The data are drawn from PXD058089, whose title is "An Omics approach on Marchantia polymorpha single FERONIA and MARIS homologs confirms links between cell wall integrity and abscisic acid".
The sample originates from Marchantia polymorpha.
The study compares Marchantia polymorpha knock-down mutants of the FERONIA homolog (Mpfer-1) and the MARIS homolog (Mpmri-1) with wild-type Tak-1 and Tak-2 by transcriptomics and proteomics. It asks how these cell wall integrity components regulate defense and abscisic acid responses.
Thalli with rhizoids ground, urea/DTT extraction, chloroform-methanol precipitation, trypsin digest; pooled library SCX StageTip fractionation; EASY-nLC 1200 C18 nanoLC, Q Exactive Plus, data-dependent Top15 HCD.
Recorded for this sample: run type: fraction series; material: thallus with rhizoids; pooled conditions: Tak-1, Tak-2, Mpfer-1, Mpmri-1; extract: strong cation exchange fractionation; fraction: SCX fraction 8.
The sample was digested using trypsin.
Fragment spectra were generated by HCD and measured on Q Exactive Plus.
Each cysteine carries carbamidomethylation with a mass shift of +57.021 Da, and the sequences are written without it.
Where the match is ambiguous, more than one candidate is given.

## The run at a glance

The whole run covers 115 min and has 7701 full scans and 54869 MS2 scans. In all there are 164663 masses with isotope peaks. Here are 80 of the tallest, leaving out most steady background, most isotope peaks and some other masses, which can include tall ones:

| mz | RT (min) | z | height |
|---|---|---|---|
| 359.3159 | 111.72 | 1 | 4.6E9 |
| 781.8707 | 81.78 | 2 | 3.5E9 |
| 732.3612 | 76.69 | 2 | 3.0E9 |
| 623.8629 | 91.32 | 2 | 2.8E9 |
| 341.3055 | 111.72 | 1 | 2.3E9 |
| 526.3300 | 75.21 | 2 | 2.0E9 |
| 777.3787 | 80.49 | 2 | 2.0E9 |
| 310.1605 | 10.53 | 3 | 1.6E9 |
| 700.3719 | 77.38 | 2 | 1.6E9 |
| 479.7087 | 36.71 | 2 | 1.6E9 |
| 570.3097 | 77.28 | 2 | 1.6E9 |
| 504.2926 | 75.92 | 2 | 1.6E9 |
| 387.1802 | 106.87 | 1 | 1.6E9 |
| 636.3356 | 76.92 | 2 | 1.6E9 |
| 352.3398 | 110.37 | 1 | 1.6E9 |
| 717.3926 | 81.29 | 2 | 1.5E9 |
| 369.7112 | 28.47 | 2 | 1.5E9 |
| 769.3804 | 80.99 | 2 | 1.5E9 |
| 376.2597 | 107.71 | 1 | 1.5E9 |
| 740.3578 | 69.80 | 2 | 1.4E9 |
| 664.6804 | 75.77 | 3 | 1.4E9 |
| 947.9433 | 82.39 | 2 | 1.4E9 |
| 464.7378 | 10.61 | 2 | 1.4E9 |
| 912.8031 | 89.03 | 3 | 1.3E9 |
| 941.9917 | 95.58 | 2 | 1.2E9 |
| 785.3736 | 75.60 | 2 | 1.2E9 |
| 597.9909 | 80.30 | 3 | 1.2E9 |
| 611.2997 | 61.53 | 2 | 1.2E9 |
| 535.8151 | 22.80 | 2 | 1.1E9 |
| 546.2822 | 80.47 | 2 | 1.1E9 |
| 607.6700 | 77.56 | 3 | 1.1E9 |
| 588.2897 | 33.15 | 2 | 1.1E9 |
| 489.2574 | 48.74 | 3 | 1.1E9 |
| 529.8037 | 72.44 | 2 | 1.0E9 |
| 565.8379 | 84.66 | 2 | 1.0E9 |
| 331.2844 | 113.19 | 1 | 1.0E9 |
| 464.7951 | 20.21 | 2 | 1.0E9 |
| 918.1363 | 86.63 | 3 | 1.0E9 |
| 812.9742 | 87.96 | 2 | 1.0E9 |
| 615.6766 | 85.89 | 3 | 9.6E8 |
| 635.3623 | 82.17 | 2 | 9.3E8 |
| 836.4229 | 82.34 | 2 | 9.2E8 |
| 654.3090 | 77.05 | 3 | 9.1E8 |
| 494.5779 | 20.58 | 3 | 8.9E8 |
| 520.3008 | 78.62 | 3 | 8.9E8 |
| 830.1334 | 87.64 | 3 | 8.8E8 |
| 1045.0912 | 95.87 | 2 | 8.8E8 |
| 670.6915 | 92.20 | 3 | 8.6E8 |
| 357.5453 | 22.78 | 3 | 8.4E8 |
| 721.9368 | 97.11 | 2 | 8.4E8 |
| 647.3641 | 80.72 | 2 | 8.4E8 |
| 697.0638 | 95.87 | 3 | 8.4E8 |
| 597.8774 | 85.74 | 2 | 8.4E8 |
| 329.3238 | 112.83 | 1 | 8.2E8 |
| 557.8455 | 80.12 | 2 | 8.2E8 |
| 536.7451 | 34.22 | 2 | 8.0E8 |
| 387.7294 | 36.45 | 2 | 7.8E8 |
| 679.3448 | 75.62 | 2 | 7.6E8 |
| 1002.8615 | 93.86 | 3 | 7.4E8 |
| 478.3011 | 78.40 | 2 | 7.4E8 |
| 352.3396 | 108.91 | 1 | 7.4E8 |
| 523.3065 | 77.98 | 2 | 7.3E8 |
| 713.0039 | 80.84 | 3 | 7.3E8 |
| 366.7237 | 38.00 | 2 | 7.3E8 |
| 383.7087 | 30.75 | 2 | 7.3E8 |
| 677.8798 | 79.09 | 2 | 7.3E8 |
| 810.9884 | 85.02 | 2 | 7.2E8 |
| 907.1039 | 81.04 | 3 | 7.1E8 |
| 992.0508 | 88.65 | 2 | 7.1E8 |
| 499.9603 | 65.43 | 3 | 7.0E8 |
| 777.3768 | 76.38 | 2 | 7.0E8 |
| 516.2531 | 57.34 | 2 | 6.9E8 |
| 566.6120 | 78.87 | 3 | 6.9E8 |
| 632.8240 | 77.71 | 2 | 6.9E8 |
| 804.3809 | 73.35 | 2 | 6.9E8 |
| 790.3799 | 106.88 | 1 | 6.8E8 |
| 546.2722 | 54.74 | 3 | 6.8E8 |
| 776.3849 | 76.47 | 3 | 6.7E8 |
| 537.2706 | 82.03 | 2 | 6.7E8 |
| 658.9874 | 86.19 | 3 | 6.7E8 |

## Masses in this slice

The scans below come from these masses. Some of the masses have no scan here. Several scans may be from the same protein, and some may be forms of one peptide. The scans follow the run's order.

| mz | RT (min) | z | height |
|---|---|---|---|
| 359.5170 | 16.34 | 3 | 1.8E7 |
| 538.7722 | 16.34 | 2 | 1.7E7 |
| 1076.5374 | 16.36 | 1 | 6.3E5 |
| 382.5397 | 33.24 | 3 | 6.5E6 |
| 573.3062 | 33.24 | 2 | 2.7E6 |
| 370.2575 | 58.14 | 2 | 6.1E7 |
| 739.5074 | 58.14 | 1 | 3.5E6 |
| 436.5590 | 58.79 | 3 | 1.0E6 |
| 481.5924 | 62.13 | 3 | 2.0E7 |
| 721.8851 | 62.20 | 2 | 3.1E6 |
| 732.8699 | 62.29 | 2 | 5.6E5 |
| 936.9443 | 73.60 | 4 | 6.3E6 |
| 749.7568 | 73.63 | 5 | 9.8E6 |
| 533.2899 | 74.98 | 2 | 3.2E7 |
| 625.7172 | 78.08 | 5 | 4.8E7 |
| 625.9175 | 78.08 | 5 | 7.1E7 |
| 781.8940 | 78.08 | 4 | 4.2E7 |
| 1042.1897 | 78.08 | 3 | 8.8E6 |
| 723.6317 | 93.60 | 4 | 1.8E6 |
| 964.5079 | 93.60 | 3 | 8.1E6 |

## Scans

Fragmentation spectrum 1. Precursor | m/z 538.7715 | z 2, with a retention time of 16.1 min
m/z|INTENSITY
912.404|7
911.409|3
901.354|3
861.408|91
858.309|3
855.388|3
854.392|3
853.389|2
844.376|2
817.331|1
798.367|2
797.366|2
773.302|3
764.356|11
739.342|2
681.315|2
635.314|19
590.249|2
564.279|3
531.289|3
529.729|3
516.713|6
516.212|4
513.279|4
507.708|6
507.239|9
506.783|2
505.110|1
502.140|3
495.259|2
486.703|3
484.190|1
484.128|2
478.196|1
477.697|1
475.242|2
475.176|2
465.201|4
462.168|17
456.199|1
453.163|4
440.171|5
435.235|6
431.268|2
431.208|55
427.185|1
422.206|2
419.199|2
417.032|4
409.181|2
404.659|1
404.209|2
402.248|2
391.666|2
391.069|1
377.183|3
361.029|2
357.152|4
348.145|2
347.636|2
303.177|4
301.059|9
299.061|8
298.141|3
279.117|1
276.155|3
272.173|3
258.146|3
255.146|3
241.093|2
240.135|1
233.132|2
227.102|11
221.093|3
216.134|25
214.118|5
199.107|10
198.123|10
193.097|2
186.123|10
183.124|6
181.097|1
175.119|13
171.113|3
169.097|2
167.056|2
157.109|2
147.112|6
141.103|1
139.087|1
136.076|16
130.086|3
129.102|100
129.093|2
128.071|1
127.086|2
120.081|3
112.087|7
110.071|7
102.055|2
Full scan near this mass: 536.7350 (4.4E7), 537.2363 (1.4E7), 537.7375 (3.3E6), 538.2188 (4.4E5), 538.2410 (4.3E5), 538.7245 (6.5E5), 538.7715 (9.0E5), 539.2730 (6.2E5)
Marked peaks: 102.06 = imm E; 112.09 = imm R-NH3; 136.08 = imm Y; 157.11 = y1-H2O; 175.12 = y1; 198.12 = b2-H2O; 199.11 = b2-NH3; 216.13 = b2; 227.10 = PE internal; 255.15 = y2-NH3; 272.17 = y2; 298.14 = PEA internal; 422.21 = y7-H2O 2+; 427.19 = PEAE internal; 431.21 = y7 2+; 435.24 = y3; 495.26 = y8 2+; 564.28 = y4; 590.25 = PEAEY internal; 635.31 = y5; 764.36 = y6; 844.38 = y7-NH3; 861.41 = y7
Peptide call: SKPEAEYPR
Estimated confidence: 99%
From: 2-hydroxyacyl-CoA lyase (AXG93_3114s1020, A0A176W849)

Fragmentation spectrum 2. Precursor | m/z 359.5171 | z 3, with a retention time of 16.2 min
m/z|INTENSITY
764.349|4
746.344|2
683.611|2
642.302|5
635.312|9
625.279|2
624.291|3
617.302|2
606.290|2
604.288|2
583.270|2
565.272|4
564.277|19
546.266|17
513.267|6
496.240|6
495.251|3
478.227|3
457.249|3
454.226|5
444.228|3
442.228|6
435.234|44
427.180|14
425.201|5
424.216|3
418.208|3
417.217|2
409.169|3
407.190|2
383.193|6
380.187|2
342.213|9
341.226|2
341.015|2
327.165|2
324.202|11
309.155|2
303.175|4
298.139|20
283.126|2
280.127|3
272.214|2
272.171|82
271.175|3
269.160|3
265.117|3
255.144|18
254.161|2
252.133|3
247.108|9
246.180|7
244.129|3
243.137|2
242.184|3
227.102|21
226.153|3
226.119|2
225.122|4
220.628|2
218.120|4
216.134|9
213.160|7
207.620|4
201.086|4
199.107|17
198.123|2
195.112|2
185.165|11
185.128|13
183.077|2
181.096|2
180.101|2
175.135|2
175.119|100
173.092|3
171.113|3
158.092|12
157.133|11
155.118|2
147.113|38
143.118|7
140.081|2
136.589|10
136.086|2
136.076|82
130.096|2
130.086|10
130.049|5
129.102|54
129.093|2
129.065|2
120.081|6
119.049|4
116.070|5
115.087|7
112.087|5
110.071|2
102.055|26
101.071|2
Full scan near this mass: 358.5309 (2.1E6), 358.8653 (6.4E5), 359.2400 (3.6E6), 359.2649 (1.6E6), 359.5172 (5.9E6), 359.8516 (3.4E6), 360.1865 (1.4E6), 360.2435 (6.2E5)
Same neutral mass as scan 1, at another charge and at about the same time. The peaks in common include scan 1's b2, y1, y2, y3, y4, y5, y6 and y8 2+.
Marked peaks: 102.06 = imm E; 112.09 = imm R-NH3; 136.08 = imm Y; 136.59 = y2 2+; 158.09 = y1-NH3; 173.09 = EA-CO internal; 175.12 = y1; 183.08 = EA-H2O internal; 198.12 = b2-H2O; 199.11 = b2-NH3; 201.09 = EA internal; 216.13 = b2; 218.12 = y3 2+; 226.15 = KP internal; 227.10 = PE internal; 254.16 = y2-H2O; 255.14 = y2-NH3; 272.17 = y2; 280.13 = PEA-H2O internal; 298.14 = PEA internal; 309.16 = y5-H2O 2+; 418.21 = y3-NH3; 424.22 = b4-H2O; 425.20 = b4-NH3; 427.18 = PEAE internal; 435.23 = y3; 442.23 = b4; 495.25 = y8 2+; 496.24 = b5-NH3; 513.27 = b5; 546.27 = y4-H2O; 564.28 = y4; 617.30 = y5-H2O; 624.29 = b6-H2O; 625.28 = b6-NH3; 635.31 = y5; 642.30 = b6; 746.34 = y6-H2O; 764.35 = y6
Peptide call: SKPEAEYPR
Estimated confidence: 99%
From: 2-hydroxyacyl-CoA lyase (AXG93_3114s1020, A0A176W849)

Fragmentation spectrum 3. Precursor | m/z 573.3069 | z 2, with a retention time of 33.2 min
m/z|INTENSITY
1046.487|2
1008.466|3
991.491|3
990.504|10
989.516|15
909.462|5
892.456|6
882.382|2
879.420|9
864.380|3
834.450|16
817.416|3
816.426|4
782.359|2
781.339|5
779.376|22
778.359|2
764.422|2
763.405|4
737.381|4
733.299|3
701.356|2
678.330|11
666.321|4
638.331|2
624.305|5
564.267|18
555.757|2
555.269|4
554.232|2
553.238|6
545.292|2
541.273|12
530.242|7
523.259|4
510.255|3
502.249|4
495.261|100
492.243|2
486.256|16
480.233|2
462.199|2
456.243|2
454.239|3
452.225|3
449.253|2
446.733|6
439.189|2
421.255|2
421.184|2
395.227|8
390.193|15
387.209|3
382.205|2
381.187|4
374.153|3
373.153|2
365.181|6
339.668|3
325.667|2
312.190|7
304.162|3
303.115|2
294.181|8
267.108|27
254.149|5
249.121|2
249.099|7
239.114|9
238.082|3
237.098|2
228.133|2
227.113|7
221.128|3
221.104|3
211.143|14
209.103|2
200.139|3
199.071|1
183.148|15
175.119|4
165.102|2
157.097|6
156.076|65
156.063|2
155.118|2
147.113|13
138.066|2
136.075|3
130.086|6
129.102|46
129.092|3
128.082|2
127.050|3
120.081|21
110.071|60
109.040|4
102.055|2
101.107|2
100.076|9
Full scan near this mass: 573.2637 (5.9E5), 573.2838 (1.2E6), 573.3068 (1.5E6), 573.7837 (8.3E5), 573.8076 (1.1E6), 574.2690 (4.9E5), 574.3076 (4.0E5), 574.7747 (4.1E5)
Marked peaks: 110.07 = imm H; 129.10 = a2; 138.07 = y1-H2O; 156.08 = y1; 157.10 = b2; 183.15 = PL-CO internal; 200.14 = NL-CO internal; 209.10 = y2-H2O; 211.14 = PL internal; 221.10 = TH-H2O internal; 227.11 = y2; 228.13 = NL internal; 239.11 = TH internal; 254.15 = b3; 294.18 = PLT-H2O internal; 312.19 = PLT internal; 339.67 = y6 2+; 381.19 = y7-H2O 2+; 390.19 = y7 2+; 446.73 = y8 2+; 449.25 = PLTH internal; 452.23 = HSNL internal; 454.24 = y4; 486.26 = y9-H2O 2+; 495.26 = y9 2+; 523.26 = y5-H2O; 541.27 = y5; 678.33 = y6; 779.38 = y7; 892.46 = y8; 989.52 = y9
Peptide call: GVPLTHSNLAH
Estimated confidence: 99%
From: 2-hydroxyacyl-CoA lyase (AXG93_3114s1020, A0A176W849)

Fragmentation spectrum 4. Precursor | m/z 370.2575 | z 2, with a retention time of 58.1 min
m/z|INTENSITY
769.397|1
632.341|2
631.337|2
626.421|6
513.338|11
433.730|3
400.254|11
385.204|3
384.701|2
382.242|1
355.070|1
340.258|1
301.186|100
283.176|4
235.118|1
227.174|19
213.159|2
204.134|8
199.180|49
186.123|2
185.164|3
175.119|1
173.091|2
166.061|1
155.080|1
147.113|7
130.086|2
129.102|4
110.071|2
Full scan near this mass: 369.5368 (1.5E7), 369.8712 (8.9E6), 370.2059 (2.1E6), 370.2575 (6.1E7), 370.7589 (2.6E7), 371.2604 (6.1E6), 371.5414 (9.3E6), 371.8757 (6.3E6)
Marked peaks: 129.10 = y1-H2O; 130.09 = y1-NH3; 147.11 = y1; 155.08 = PG internal; 185.16 = LV-CO internal; 186.12 = y2-H2O; 199.18 = a2; 204.13 = y2; 213.16 = LV internal; 227.17 = b2; 283.18 = y3-H2O; 301.19 = y3; 340.26 = b3; 382.24 = y4-H2O; 400.25 = y4; 513.34 = y5; 626.42 = y6
Peptide call: LLLVPGK
Estimated confidence: 99%
From: 2-hydroxyacyl-CoA lyase (AXG93_3114s1020, A0A176W849)

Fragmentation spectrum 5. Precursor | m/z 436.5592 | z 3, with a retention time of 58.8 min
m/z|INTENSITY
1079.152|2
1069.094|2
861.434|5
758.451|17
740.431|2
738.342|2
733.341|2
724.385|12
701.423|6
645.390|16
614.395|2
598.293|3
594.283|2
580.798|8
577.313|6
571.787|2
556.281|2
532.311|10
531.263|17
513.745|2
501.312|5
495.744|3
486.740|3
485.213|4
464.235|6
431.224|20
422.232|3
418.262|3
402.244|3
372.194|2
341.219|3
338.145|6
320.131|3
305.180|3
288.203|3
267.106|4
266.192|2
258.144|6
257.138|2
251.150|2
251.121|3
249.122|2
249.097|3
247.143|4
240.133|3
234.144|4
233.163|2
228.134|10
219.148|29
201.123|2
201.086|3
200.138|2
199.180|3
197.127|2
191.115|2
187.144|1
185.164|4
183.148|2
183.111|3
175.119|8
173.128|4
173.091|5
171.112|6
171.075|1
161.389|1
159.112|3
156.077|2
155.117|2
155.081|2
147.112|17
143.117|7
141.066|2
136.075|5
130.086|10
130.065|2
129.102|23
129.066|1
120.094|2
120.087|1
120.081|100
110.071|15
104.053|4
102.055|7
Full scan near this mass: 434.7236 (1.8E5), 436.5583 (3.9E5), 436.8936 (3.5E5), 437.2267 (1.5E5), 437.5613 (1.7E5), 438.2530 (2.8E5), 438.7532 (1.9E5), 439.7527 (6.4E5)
Marked peaks: 102.06 = imm E; 110.07 = imm H; 120.08 = imm F; 129.10 = y1-H2O; 130.07 = y2-NH3 2+; 130.09 = y1-NH3; 143.12 = VA-CO internal; 147.11 = y1; 171.11 = VA internal; 173.09 = AE-CO internal; 173.13 = LS-CO internal; 183.11 = LS-H2O internal; 201.09 = AE internal; 201.12 = LS internal; 219.15 = a2; 247.14 = b2; 249.10 = EH-H2O internal; 258.14 = y2-H2O; 267.11 = EH internal; 320.13 = AEH-H2O internal; 338.15 = AEH internal; 431.22 = y7 2+; 464.24 = y4; 485.21 = AEHF internal; 486.74 = y8-H2O 2+; 495.74 = y8 2+; 531.26 = y9 2+; 571.79 = y10-H2O 2+; 577.31 = y5; 580.80 = y10 2+; 724.39 = y6; 861.43 = y7
Peptide call: FVAEHFLSTEK
Estimated confidence: 99%
From: 2-hydroxyacyl-CoA lyase (AXG93_3114s1020, A0A176W849)

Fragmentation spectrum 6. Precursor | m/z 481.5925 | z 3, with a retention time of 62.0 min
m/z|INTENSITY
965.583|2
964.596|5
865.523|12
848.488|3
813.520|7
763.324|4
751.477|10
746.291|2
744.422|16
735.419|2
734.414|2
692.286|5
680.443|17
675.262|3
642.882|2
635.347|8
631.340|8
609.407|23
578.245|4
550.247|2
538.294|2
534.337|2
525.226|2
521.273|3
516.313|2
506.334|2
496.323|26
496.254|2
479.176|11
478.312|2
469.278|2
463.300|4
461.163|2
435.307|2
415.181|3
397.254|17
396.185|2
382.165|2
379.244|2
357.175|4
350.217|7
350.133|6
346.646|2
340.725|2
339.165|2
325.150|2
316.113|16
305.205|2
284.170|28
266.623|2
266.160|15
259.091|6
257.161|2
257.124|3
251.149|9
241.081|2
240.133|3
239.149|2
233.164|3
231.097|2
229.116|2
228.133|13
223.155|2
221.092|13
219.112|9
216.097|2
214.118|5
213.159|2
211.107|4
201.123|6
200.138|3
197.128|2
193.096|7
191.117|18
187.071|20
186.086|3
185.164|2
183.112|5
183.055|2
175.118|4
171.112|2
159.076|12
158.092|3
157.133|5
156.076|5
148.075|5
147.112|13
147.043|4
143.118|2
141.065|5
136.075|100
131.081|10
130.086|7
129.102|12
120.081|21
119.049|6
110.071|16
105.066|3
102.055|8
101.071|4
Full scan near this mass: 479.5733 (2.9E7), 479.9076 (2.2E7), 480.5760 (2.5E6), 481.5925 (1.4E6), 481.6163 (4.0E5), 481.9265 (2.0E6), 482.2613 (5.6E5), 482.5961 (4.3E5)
Marked peaks: 102.06 = imm E; 110.07 = imm H; 129.10 = y1-H2O; 130.09 = y1-NH3; 136.08 = imm Y; 147.11 = y1; 158.09 = NA-CO internal; 159.08 = GE-CO internal; 185.16 = IV-CO internal; 186.09 = NA internal; 187.07 = GE internal; 193.10 = a2; 201.12 = EV-CO internal; 211.11 = EV-H2O internal; 213.16 = IV internal; 214.12 = VN internal; 221.09 = b2; 223.16 = LH-CO internal; 229.12 = EV internal; 231.10 = EE-CO internal; 241.08 = EE-H2O internal; 251.15 = LH internal; 257.12 = NAA internal; 259.09 = EE internal; 266.16 = y2-H2O; 284.17 = y2; 305.21 = y5 2+; 316.11 = GEE internal; 340.73 = y6 2+; 350.13 = b3; 350.22 = VLH internal; 379.24 = y3-H2O; 397.25 = y3; 415.18 = GEEV internal; 461.16 = b4-H2O; 463.30 = IVLH internal; 478.31 = y4-H2O; 479.18 = b4; 496.32 = y4; 550.25 = a5; 578.25 = b5; 609.41 = y5; 631.34 = y12-H2O 2+; 675.26 = b6-NH3; 680.44 = y6; 692.29 = b6; 746.29 = b7-NH3; 751.48 = y7; 763.32 = b7; 865.52 = y8; 964.60 = y9
Peptide call: YGEEVNAAIVLHK
Estimated confidence: 99%
From: 2-hydroxyacyl-CoA lyase (AXG93_3114s1020, A0A176W849)

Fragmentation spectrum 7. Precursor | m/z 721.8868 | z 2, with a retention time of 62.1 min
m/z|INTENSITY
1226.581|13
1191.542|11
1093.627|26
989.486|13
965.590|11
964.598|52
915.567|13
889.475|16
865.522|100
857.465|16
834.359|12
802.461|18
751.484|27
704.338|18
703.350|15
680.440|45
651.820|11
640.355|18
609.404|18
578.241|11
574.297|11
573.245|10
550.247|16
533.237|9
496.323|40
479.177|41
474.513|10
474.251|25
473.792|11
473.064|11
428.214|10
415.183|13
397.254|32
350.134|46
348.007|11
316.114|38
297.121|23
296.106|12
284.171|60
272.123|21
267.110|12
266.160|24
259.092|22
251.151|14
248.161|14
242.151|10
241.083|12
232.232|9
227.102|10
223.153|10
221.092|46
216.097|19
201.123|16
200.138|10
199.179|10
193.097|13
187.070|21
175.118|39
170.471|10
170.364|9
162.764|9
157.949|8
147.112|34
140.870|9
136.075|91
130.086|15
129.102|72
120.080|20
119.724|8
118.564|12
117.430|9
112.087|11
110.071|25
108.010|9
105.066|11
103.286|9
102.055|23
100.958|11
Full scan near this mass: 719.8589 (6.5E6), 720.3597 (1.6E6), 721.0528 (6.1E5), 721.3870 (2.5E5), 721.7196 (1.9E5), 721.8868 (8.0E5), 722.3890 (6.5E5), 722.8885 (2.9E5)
Same neutral mass as scan 6, at another charge and at about the same time. Recurring here: that scan's y2, y3, y4, y5, y6, y7, y8 and y9.
Marked peaks: 102.06 = imm E; 110.07 = imm H; 129.10 = y1-H2O; 130.09 = y1-NH3; 136.08 = imm Y; 147.11 = y1; 187.07 = GE internal; 193.10 = a2; 221.09 = b2; 223.15 = LH-CO internal; 241.08 = EE-H2O internal; 251.15 = LH internal; 259.09 = EE internal; 266.16 = y2-H2O; 284.17 = y2; 316.11 = GEE internal; 350.13 = b3; 397.25 = y3; 415.18 = GEEV internal; 479.18 = b4; 496.32 = y4; 550.25 = a5; 578.24 = b5; 609.40 = y5; 640.36 = y12 2+; 680.44 = y6; 751.48 = y7; 834.36 = b8; 865.52 = y8; 964.60 = y9; 1093.63 = y10
Peptide call: YGEEVNAAIVLHK
Estimated confidence: 99%
From: 2-hydroxyacyl-CoA lyase (AXG93_3114s1020, A0A176W849)

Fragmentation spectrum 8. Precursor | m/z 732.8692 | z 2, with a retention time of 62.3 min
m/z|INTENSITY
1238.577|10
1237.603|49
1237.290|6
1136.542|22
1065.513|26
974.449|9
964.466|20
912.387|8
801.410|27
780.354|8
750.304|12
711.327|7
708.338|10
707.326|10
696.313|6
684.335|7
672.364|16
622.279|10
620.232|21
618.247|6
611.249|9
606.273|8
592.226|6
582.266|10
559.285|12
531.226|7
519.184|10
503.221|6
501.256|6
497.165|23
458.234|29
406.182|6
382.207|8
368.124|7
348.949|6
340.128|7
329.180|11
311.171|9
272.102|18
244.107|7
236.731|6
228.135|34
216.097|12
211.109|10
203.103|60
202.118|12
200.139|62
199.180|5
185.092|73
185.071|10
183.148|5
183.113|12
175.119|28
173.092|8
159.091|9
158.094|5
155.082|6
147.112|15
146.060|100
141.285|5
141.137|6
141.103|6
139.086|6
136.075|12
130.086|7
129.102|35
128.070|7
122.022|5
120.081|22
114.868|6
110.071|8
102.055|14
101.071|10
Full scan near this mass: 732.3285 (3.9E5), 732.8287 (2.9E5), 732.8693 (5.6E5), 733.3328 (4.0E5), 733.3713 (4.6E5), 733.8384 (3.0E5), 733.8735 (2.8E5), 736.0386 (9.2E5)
Marked peaks: 102.06 = imm E; 136.08 = imm Y; 158.09 = y1-NH3; 175.12 = y1; 200.14 = a2; 211.11 = b2-NH3; 228.14 = b2; 311.17 = b3-H2O; 329.18 = b3; 382.21 = b4-H2O; 458.23 = y4; 559.29 = y5; 672.36 = y6; 801.41 = y7; 964.47 = y8; 1065.51 = y9; 1136.54 = y10; 1237.60 = y11
Peptide call: NITATYELTPADR
Estimated confidence: 99%
From: 2-hydroxyacyl-CoA lyase (AXG93_3114s1020, A0A176W849)

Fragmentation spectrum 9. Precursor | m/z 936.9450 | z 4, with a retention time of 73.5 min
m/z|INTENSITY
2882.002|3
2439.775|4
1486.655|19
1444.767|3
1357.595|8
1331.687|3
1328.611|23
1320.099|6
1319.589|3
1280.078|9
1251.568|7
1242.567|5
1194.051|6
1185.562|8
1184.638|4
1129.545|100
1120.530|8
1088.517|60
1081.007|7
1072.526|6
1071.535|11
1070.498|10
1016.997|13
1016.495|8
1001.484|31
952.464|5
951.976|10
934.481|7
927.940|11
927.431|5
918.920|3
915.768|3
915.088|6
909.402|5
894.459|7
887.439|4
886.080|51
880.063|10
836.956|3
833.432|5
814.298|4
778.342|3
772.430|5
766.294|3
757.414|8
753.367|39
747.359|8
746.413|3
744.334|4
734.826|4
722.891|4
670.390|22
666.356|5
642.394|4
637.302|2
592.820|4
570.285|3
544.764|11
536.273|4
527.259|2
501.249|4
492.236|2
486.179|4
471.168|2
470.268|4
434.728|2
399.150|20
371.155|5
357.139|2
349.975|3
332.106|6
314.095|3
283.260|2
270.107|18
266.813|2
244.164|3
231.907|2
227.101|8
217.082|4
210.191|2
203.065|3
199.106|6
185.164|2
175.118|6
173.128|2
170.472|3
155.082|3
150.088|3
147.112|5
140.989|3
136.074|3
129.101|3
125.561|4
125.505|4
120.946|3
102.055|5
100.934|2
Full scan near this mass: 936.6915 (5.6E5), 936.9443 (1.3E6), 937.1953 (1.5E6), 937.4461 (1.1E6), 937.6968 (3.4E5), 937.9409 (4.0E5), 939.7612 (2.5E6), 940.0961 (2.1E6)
Marked peaks: 102.06 = imm E; 129.10 = y1-H2O; 147.11 = y1; 155.08 = PG internal; 199.11 = EP-CO internal; 203.07 = DS internal; 217.08 = SE internal; 227.10 = EP internal; 244.16 = y2; 270.11 = PGD internal; 314.10 = SED-H2O internal; 332.11 = SED internal; 357.14 = DSPG internal; 399.15 = PGDE internal; 434.73 = b8-H2O 2+; 470.27 = b4; 471.17 = DEPE internal; 492.24 = b9-H2O 2+; 501.25 = b9 2+; 536.27 = y10 2+; 544.76 = b10 2+; 592.82 = y11 2+; 666.36 = y12 2+; 670.39 = b6; 722.89 = y13 2+; 734.83 = b14-H2O 2+; 746.41 = y7; 753.37 = y20 3+; 757.41 = b7; 772.43 = y14 2+; 833.43 = y8; 836.96 = y15 2+; 886.08 = y24 3+; 894.46 = y16 2+; 915.09 = y25 3+; 934.48 = y9; 951.98 = y17 2+; 1001.48 = b9; 1016.50 = y18 2+; 1017.00 = y18 2+ 13C; 1070.50 = b10-H2O; 1071.54 = y10; 1072.53 = y19-NH3 2+; 1081.01 = y19 2+; 1088.52 = b10; 1120.53 = y20-H2O 2+; 1129.55 = y20 2+; 1184.64 = y11; 1185.56 = b11; 1194.05 = y21 2+; 1242.57 = y22-H2O 2+; 1251.57 = y22 2+; 1280.08 = y23 2+; 1319.59 = y24-H2O 2+; 1320.10 = y24-NH3 2+; 1328.61 = y24 2+; 1331.69 = y12; 1357.60 = b13; 1444.77 = y13; 1486.66 = b14
Peptide call: ARLETVSEDSPGDEPEEDDEVLFLHTSGTTSRPK picked at isotope +1
Estimated confidence: 99%
From: 2-hydroxyacyl-CoA lyase (AXG93_3114s1020, A0A176W849)

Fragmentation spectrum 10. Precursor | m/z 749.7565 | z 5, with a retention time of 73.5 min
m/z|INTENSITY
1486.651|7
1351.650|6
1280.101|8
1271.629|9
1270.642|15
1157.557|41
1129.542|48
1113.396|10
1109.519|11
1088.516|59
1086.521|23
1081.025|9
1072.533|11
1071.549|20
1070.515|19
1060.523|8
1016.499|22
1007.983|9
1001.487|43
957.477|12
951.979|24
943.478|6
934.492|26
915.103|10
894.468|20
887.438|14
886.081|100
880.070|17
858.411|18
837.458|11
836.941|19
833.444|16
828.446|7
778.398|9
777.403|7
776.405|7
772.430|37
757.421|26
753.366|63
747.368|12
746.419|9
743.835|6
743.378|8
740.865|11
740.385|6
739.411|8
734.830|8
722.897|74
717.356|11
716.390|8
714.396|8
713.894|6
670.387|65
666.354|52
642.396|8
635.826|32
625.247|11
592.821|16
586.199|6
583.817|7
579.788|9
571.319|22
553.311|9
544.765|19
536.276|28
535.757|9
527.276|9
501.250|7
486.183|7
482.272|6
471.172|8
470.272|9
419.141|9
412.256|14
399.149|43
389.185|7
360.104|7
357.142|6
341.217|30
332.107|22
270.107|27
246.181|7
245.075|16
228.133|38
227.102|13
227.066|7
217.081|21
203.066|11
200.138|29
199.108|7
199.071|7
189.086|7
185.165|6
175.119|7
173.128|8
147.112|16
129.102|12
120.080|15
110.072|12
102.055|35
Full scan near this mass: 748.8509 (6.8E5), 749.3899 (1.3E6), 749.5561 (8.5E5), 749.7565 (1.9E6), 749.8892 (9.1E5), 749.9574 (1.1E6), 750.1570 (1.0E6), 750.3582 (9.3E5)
Marked peaks: 102.06 = imm E; 110.07 = imm H; 120.08 = imm F; 129.10 = y1-H2O; 147.11 = y1; 189.09 = TS internal; 199.07 = SE-H2O internal; 199.11 = EP-CO internal; 203.07 = DS internal; 217.08 = SE internal; 227.07 = ED-H2O internal; 227.10 = EP internal; 245.08 = ED internal; 270.11 = PGD internal; 332.11 = SED internal; 357.14 = DSPG internal; 360.10 = EDD internal; 399.15 = PGDE internal; 419.14 = SEDS internal; 470.27 = b4; 471.17 = DEPE internal; 482.27 = y13 3+; 501.25 = b9 2+; 527.28 = y10-H2O 2+; 535.76 = b10-H2O 2+; 536.28 = y10 2+; 544.77 = b10 2+; 553.31 = b5-H2O; 571.32 = b5; 583.82 = y11-H2O 2+; 586.20 = PEEDD internal; 592.82 = y11 2+; 625.25 = PGDEPE internal; 642.40 = a6; 666.35 = y12 2+; 670.39 = b6; 713.89 = y13-H2O 2+; 714.40 = y13-H2O 2+ 13C; 722.90 = y13 2+; 734.83 = b14-H2O 2+; 739.41 = b7-H2O; 740.39 = b7-NH3; 743.84 = b14 2+; 746.42 = y7; 753.37 = y20 3+; 757.42 = b7; 772.43 = y14 2+; 828.45 = y15-NH3 2+; 833.44 = y8; 836.94 = y15 2+; 886.08 = y24 3+; 894.47 = y16 2+; 915.10 = y25 3+; 934.49 = y9; 943.48 = y17-NH3 2+; 951.98 = y17 2+; 1001.49 = b9; 1007.98 = y18-NH3 2+; 1016.50 = y18 2+; 1060.52 = a10; 1070.52 = b10-H2O; 1071.55 = y10; 1081.03 = y19 2+; 1088.52 = b10; 1129.54 = y20 2+; 1280.10 = y23 2+; 1486.65 = b14
Peptide call: ARLETVSEDSPGDEPEEDDEVLFLHTSGTTSRPK picked at isotope +1
Estimated confidence: 99%
From: 2-hydroxyacyl-CoA lyase (AXG93_3114s1020, A0A176W849)

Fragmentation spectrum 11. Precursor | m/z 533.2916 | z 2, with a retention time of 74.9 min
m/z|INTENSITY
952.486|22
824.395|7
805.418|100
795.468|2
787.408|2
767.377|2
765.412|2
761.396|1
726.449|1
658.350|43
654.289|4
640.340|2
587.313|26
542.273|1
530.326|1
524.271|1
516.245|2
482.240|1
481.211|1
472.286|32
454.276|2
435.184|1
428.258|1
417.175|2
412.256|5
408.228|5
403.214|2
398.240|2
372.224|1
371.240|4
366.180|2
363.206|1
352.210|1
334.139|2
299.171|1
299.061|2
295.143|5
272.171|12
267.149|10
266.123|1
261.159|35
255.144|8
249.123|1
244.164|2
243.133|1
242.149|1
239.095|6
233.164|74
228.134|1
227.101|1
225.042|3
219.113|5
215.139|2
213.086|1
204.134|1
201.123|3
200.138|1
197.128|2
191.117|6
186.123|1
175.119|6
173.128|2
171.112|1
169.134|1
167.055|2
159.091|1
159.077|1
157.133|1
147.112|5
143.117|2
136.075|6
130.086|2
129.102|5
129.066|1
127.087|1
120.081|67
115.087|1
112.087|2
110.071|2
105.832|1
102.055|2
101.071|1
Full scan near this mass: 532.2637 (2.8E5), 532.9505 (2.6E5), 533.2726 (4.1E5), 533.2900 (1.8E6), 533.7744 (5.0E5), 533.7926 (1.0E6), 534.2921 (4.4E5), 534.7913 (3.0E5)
Marked peaks: 112.09 = imm R-NH3; 120.08 = imm F; 169.13 = VP-CO internal; 173.13 = TV-CO internal; 175.12 = y1; 191.12 = FA-CO internal; 197.13 = VP internal; 201.12 = TV internal; 219.11 = FA internal; 228.13 = y4-NH3 2+; 233.16 = a2; 255.14 = y2-NH3; 261.16 = b2; 267.15 = FF-CO internal; 272.17 = y2; 295.14 = FF internal; 334.14 = FAD internal; 366.18 = FFA internal; 371.24 = y3; 403.21 = y7 2+; 408.23 = b3; 435.18 = FADT internal; 454.28 = y4-H2O; 472.29 = y4; 481.21 = FFAD internal; 587.31 = y5; 640.34 = y6-H2O; 658.35 = y6; 787.41 = y7-H2O; 805.42 = y7; 952.49 = y8
Peptide call: IFFADTVPR
Estimated confidence: 99%
From: 2-hydroxyacyl-CoA lyase (AXG93_3114s1020, A0A176W849)

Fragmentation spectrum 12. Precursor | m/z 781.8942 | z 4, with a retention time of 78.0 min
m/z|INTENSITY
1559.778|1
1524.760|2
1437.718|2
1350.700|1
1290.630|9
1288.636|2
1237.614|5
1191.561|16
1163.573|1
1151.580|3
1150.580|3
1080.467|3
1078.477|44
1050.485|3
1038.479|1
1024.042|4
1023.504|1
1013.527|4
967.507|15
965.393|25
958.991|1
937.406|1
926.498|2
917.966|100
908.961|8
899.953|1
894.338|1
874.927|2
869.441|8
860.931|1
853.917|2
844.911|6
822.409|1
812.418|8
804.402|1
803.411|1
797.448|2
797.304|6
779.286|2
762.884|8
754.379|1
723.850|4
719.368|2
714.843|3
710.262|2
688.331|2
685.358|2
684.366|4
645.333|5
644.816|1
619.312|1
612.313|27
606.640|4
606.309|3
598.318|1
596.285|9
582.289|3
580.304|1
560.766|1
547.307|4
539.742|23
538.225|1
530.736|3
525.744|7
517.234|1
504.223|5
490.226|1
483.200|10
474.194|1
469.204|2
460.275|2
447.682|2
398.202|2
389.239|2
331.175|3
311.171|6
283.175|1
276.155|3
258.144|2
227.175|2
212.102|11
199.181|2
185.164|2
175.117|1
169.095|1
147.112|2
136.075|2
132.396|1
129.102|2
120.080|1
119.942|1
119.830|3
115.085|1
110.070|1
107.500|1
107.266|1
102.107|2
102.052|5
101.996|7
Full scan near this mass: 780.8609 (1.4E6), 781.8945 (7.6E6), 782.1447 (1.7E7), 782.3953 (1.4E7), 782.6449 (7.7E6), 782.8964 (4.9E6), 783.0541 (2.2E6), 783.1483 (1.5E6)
Marked peaks: 110.07 = imm H; 115.09 = a2; 129.10 = y1-H2O; 147.11 = y1; 169.10 = PA internal; 199.18 = LI-CO internal; 212.10 = PN internal; 227.18 = LI internal; 258.14 = y2-H2O; 276.16 = y2; 311.17 = VPN internal; 389.24 = y3; 398.20 = PNVS internal; 447.68 = b9 2+; 460.28 = y4; 474.19 = b10-H2O 2+; 483.20 = b10 2+; 530.74 = b11-H2O 2+; 538.23 = b5; 539.74 = b11 2+; 547.31 = y5; 596.29 = b12 2+; 598.32 = PNVSSL internal; 612.31 = y17 3+; 619.31 = y11 2+; 645.33 = y18 3+; 684.37 = y6; 719.37 = y13 2+; 762.88 = y14 2+; 779.29 = b8-H2O; 797.30 = b8; 797.45 = y7; 803.41 = y15-H2O 2+; 812.42 = y15 2+; 860.93 = y16-NH3 2+; 869.44 = y16 2+; 908.96 = y17-H2O 2+; 917.97 = y17 2+; 926.50 = y8; 958.99 = y18-NH3 2+; 965.39 = b10; 967.51 = y18 2+; 1013.53 = y9; 1024.04 = y19 2+; 1050.49 = a11; 1078.48 = b11; 1150.58 = y10; 1151.58 = y10 13C; 1163.57 = a12; 1191.56 = b12; 1237.61 = y11; 1290.63 = b13; 1350.70 = y12; 1437.72 = y13; 1524.76 = y14
Peptide call: AAEEHGDSPALIVPNVSSLSHSELHSAIEK
Estimated confidence: 99%
From: 2-hydroxyacyl-CoA lyase (AXG93_3114s1020, A0A176W849)

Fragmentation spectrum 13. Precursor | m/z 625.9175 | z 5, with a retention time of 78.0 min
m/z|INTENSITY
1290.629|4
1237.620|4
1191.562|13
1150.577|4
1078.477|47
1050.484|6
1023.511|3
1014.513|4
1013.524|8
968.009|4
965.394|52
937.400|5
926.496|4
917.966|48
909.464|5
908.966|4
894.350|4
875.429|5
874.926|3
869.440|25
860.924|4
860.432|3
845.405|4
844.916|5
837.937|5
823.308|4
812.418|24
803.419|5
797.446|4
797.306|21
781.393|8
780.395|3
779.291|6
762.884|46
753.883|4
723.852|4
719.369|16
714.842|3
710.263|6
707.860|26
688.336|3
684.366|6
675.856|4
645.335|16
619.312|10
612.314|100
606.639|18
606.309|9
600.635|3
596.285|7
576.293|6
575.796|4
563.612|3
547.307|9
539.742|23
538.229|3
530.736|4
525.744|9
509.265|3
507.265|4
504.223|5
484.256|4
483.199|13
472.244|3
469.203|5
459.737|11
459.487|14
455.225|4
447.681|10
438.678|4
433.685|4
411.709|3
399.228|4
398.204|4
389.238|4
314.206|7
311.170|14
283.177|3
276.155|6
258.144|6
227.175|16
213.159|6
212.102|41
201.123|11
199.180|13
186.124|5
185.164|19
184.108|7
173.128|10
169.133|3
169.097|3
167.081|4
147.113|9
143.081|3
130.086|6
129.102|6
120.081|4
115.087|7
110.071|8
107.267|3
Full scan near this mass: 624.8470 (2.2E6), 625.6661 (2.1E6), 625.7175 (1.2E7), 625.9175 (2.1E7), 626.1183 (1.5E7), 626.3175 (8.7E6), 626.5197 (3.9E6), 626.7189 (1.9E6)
Marked peaks: 110.07 = imm H; 115.09 = a2; 129.10 = y1-H2O; 130.09 = y1-NH3; 143.08 = b2; 147.11 = y1; 169.10 = PA internal; 173.13 = SL-CO internal; 184.11 = PN-CO internal; 185.16 = IV-CO internal; 199.18 = LI-CO internal; 201.12 = SL internal; 212.10 = PN internal; 213.16 = IV internal; 227.18 = LI internal; 258.14 = y2-H2O; 276.16 = y2; 311.17 = VPN internal; 389.24 = y3; 398.20 = PNVS internal; 399.23 = y7 2+; 438.68 = b9-H2O 2+; 447.68 = b9 2+; 483.20 = b10 2+; 507.27 = y9 2+; 530.74 = b11-H2O 2+; 538.23 = b5; 539.74 = b11 2+; 547.31 = y5; 575.80 = y10 2+; 576.29 = y10 2+ 13C; 596.29 = b12 2+; 612.31 = y17 3+; 619.31 = y11 2+; 645.34 = y18 3+; 675.86 = y12 2+; 684.37 = y6; 719.37 = y13 2+; 753.88 = y14-H2O 2+; 762.88 = y14 2+; 779.29 = b8-H2O; 797.31 = b8; 797.45 = y7; 803.42 = y15-H2O 2+; 812.42 = y15 2+; 860.43 = y16-H2O 2+; 860.92 = y16-NH3 2+; 869.44 = y16 2+; 894.35 = b9; 908.97 = y17-H2O 2+; 909.46 = y8-NH3; 917.97 = y17 2+; 926.50 = y8; 937.40 = a10; 965.39 = b10; 1013.52 = y9; 1050.48 = a11; 1078.48 = b11; 1150.58 = y10; 1191.56 = b12; 1237.62 = y11; 1290.63 = b13
Peptide call: AAEEHGDSPALIVPNVSSLSHSELHSAIEK picked at isotope +1
Estimated confidence: 99%
From: 2-hydroxyacyl-CoA lyase (AXG93_3114s1020, A0A176W849)

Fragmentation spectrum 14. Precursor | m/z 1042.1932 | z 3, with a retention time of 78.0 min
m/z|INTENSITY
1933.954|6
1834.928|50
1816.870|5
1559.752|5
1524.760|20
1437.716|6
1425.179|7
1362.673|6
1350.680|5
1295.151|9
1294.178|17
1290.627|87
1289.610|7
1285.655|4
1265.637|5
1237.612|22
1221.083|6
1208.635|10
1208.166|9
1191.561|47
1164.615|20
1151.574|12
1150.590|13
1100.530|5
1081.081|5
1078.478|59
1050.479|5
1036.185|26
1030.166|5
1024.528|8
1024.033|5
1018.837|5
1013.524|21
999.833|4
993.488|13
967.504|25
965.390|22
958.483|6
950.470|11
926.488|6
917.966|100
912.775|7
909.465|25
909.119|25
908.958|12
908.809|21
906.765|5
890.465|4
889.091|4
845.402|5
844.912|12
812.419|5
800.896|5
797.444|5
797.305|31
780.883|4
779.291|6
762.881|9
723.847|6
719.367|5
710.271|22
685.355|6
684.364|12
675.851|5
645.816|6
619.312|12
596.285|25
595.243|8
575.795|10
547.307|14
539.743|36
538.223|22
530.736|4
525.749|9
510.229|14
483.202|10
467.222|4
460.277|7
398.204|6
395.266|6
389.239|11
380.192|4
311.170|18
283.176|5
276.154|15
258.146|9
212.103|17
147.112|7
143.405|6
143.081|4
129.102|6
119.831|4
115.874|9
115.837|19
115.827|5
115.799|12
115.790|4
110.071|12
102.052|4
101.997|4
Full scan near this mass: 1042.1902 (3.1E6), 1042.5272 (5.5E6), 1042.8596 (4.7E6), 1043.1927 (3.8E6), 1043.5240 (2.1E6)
The same neutral mass as scan 12, at another charge and at about the same time. Shared peaks include that scan's y13, y13 2+, y14, y14 2+, y15 2+, y17 2+, y18 2+ and y19 2+.
Marked peaks: 110.07 = imm H; 129.10 = y1-H2O; 143.08 = b2; 147.11 = y1; 212.10 = PN internal; 258.15 = y2-H2O; 276.15 = y2; 311.17 = VPN internal; 380.19 = ELH internal; 389.24 = y3; 395.27 = PALI internal; 398.20 = PNVS internal; 460.28 = y4; 467.22 = HSEL internal; 483.20 = b10 2+; 510.23 = a5; 530.74 = b11-H2O 2+; 538.22 = b5; 539.74 = b11 2+; 547.31 = y5; 575.80 = y10 2+; 595.24 = b6; 596.29 = b12 2+; 619.31 = y11 2+; 645.82 = b13 2+; 675.85 = y12 2+; 684.36 = y6; 710.27 = b7; 719.37 = y13 2+; 762.88 = y14 2+; 779.29 = b8-H2O; 797.31 = b8; 797.44 = y7; 800.90 = b16 2+; 812.42 = y15 2+; 908.96 = y17-H2O 2+; 909.47 = y8-NH3; 917.97 = y17 2+; 926.49 = y8; 958.48 = y18-H2O 2+; 965.39 = b10; 967.50 = y18 2+; 1013.52 = y9; 1024.03 = y19 2+; 1024.53 = y19 2+ 13C; 1036.19 = p-H2O 3+; 1050.48 = a11; 1078.48 = b11; 1150.59 = y10; 1164.62 = y22 2+; 1191.56 = b12; 1221.08 = b24 2+; 1237.61 = y11; 1265.64 = y24 2+; 1285.66 = y25-NH3 2+; 1289.61 = b25 2+; 1290.63 = b13; 1294.18 = y25 2+; 1350.68 = y12; 1425.18 = b28 2+; 1437.72 = y13; 1524.76 = y14; 1834.93 = y17
Peptide call: AAEEHGDSPALIVPNVSSLSHSELHSAIEK
Estimated confidence: 99%
From: 2-hydroxyacyl-CoA lyase (AXG93_3114s1020, A0A176W849)

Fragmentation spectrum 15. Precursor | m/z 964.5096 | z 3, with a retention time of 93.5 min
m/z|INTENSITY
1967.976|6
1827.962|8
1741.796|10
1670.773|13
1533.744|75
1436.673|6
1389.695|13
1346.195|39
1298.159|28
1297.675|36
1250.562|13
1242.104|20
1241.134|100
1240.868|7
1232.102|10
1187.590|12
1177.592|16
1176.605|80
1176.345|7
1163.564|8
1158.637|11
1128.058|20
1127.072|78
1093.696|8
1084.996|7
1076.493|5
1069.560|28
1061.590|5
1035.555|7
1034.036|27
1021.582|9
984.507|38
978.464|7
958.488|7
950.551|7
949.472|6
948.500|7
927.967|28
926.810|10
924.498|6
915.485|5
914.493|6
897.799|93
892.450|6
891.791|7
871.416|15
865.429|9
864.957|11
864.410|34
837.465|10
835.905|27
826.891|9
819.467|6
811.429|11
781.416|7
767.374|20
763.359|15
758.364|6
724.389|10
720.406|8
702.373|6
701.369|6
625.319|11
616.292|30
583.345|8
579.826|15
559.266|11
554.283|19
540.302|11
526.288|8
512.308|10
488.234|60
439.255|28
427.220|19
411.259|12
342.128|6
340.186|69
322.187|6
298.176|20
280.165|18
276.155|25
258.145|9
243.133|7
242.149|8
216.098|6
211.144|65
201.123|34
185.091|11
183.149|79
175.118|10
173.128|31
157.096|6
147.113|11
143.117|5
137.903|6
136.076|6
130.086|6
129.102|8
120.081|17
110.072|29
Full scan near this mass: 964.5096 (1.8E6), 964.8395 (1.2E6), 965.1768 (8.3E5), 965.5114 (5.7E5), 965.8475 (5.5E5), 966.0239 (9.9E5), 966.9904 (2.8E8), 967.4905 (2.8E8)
Marked peaks: 110.07 = imm H; 120.08 = imm F; 129.10 = y1-H2O; 130.09 = y1-NH3; 147.11 = y1; 157.10 = SP-CO internal; 173.13 = a2; 183.15 = PL-CO internal; 185.09 = SP internal; 201.12 = b2; 211.14 = PL internal; 243.13 = LE internal; 258.15 = y2-H2O; 276.16 = y2; 280.17 = b3-H2O; 298.18 = b3; 322.19 = LAH internal; 340.19 = PLE internal; 342.13 = PDE internal; 411.26 = b4; 427.22 = SPLE internal; 439.26 = PLEV internal; 488.23 = y4; 512.31 = a5; 540.30 = b5; 554.28 = PLEVD internal; 559.27 = y5; 616.29 = y6; 625.32 = PLEVDA internal; 758.36 = y15-H2O 2+; 763.36 = y7; 767.37 = y15 2+; 826.89 = y16-H2O 2+; 835.91 = y16 2+; 864.41 = y8; 871.42 = y17 2+; 897.80 = y26 3+; 924.50 = b9; 926.81 = y27 3+; 927.97 = y18 2+; 958.49 = p-H2O 3+; 984.51 = y19 2+; 1034.04 = y20 2+; 1069.56 = y21 2+; 1127.07 = y22 2+; 1163.56 = y11; 1176.61 = y23 2+; 1241.13 = y24 2+; 1297.68 = y25 2+; 1346.20 = y26 2+; 1389.70 = y27 2+; 1436.67 = y14; 1533.74 = y15
Peptide call: ISPLEVDAVLLAHPSVSEAVTFGAPDEK
Estimated confidence: 99%
From: 2-hydroxyacyl-CoA lyase (AXG93_3114s1020, A0A176W849)

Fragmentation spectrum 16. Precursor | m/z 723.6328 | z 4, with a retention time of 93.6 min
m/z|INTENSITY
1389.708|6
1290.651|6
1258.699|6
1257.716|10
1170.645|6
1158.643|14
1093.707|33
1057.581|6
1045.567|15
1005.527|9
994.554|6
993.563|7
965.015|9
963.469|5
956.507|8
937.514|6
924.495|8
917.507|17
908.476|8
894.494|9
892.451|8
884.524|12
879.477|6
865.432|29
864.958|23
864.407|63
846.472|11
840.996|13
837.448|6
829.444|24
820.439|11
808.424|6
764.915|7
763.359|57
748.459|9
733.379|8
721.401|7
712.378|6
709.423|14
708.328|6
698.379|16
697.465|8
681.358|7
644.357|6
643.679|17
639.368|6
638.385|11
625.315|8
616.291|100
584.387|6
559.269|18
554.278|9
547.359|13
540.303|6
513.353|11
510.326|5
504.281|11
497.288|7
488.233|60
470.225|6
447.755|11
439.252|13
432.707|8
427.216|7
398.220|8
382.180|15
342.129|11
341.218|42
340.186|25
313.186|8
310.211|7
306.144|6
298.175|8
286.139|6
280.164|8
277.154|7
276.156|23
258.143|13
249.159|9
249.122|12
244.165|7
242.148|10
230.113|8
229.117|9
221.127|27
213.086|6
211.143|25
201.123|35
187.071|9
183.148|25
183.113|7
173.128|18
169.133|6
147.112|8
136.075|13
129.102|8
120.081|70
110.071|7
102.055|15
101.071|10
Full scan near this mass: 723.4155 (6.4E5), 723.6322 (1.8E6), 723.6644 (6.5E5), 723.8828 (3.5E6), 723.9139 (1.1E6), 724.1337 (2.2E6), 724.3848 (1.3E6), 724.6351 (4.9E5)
The same neutral mass as scan 15, in a different charge state and at about the same time. Recurring here: that scan's y1, y2, y4, y5, y6, y7, y8 and y27 2+.
Marked peaks: 102.06 = imm E; 110.07 = imm H; 120.08 = imm F; 129.10 = y1-H2O; 147.11 = y1; 173.13 = a2; 183.11 = b2-H2O; 201.12 = b2; 258.14 = y2-H2O; 276.16 = y2; 280.16 = b3-H2O; 286.14 = VDA internal; 298.18 = b3; 306.14 = TFG internal; 340.19 = PLE internal; 342.13 = PDE internal; 382.18 = y7 2+; 427.22 = SPLE internal; 432.71 = y8 2+; 439.25 = PLEV internal; 470.23 = y4-H2O; 488.23 = y4; 540.30 = b5; 554.28 = PLEVD internal; 559.27 = y5; 616.29 = y6; 625.32 = PLEVDA internal; 639.37 = b6; 763.36 = y7; 864.41 = y8; 924.50 = b9; 963.47 = y9; 965.02 = b19 2+; 1389.71 = y27 2+
Peptide call: ISPLEVDAVLLAHPSVSEAVTFGAPDEK
Estimated confidence: 99%
From: 2-hydroxyacyl-CoA lyase (AXG93_3114s1020, A0A176W849)

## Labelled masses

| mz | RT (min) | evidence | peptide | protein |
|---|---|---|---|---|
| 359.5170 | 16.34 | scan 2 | SKPEAEYPR | 2-hydroxyacyl-CoA lyase (A0A176W849) |
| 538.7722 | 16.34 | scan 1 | SKPEAEYPR | 2-hydroxyacyl-CoA lyase (A0A176W849) |
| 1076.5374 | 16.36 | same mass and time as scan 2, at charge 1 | SKPEAEYPR | 2-hydroxyacyl-CoA lyase (A0A176W849) |
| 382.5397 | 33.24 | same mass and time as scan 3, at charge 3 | GVPLTHSNLAH | 2-hydroxyacyl-CoA lyase (A0A176W849) |
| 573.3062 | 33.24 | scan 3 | GVPLTHSNLAH | 2-hydroxyacyl-CoA lyase (A0A176W849) |
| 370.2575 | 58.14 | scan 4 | LLLVPGK | 2-hydroxyacyl-CoA lyase (A0A176W849) |
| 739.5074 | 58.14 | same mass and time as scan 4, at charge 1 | LLLVPGK | 2-hydroxyacyl-CoA lyase (A0A176W849) |
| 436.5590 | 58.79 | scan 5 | FVAEHFLSTEK | 2-hydroxyacyl-CoA lyase (A0A176W849) |
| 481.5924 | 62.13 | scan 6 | YGEEVNAAIVLHK | 2-hydroxyacyl-CoA lyase (A0A176W849) |
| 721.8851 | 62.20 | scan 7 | YGEEVNAAIVLHK | 2-hydroxyacyl-CoA lyase (A0A176W849) |
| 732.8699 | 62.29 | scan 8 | NITATYELTPADR | 2-hydroxyacyl-CoA lyase (A0A176W849) |
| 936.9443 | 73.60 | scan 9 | ARLETVSEDSPGDEPEEDDEVLFLHTSGTTSRPK picked at isotope +1 | 2-hydroxyacyl-CoA lyase (A0A176W849) |
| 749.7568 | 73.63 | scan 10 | ARLETVSEDSPGDEPEEDDEVLFLHTSGTTSRPK picked at isotope +1 | 2-hydroxyacyl-CoA lyase (A0A176W849) |
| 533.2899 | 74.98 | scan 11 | IFFADTVPR | 2-hydroxyacyl-CoA lyase (A0A176W849) |
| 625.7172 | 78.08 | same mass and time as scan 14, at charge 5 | AAEEHGDSPALIVPNVSSLSHSELHSAIEK | 2-hydroxyacyl-CoA lyase (A0A176W849) |
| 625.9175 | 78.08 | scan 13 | AAEEHGDSPALIVPNVSSLSHSELHSAIEK picked at isotope +1 | 2-hydroxyacyl-CoA lyase (A0A176W849) |
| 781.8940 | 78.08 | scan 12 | AAEEHGDSPALIVPNVSSLSHSELHSAIEK | 2-hydroxyacyl-CoA lyase (A0A176W849) |
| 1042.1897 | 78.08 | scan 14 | AAEEHGDSPALIVPNVSSLSHSELHSAIEK | 2-hydroxyacyl-CoA lyase (A0A176W849) |
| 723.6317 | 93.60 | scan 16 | ISPLEVDAVLLAHPSVSEAVTFGAPDEK | 2-hydroxyacyl-CoA lyase (A0A176W849) |
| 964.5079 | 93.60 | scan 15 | ISPLEVDAVLLAHPSVSEAVTFGAPDEK | 2-hydroxyacyl-CoA lyase (A0A176W849) |

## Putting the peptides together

- Scans 1, 2, 3, 4, 5, 6, 7, 8, 9, 10, 11, 12, 13, 14, 15 and 16: 10 peptides of 2-hydroxyacyl-CoA lyase (AXG93_3114s1020, A0A176W849). These scans cover residues 14-43, 106-112, 150-194, 198-210, 278-286, 426-466, 492-500 and 510-520 of its 1101 residues.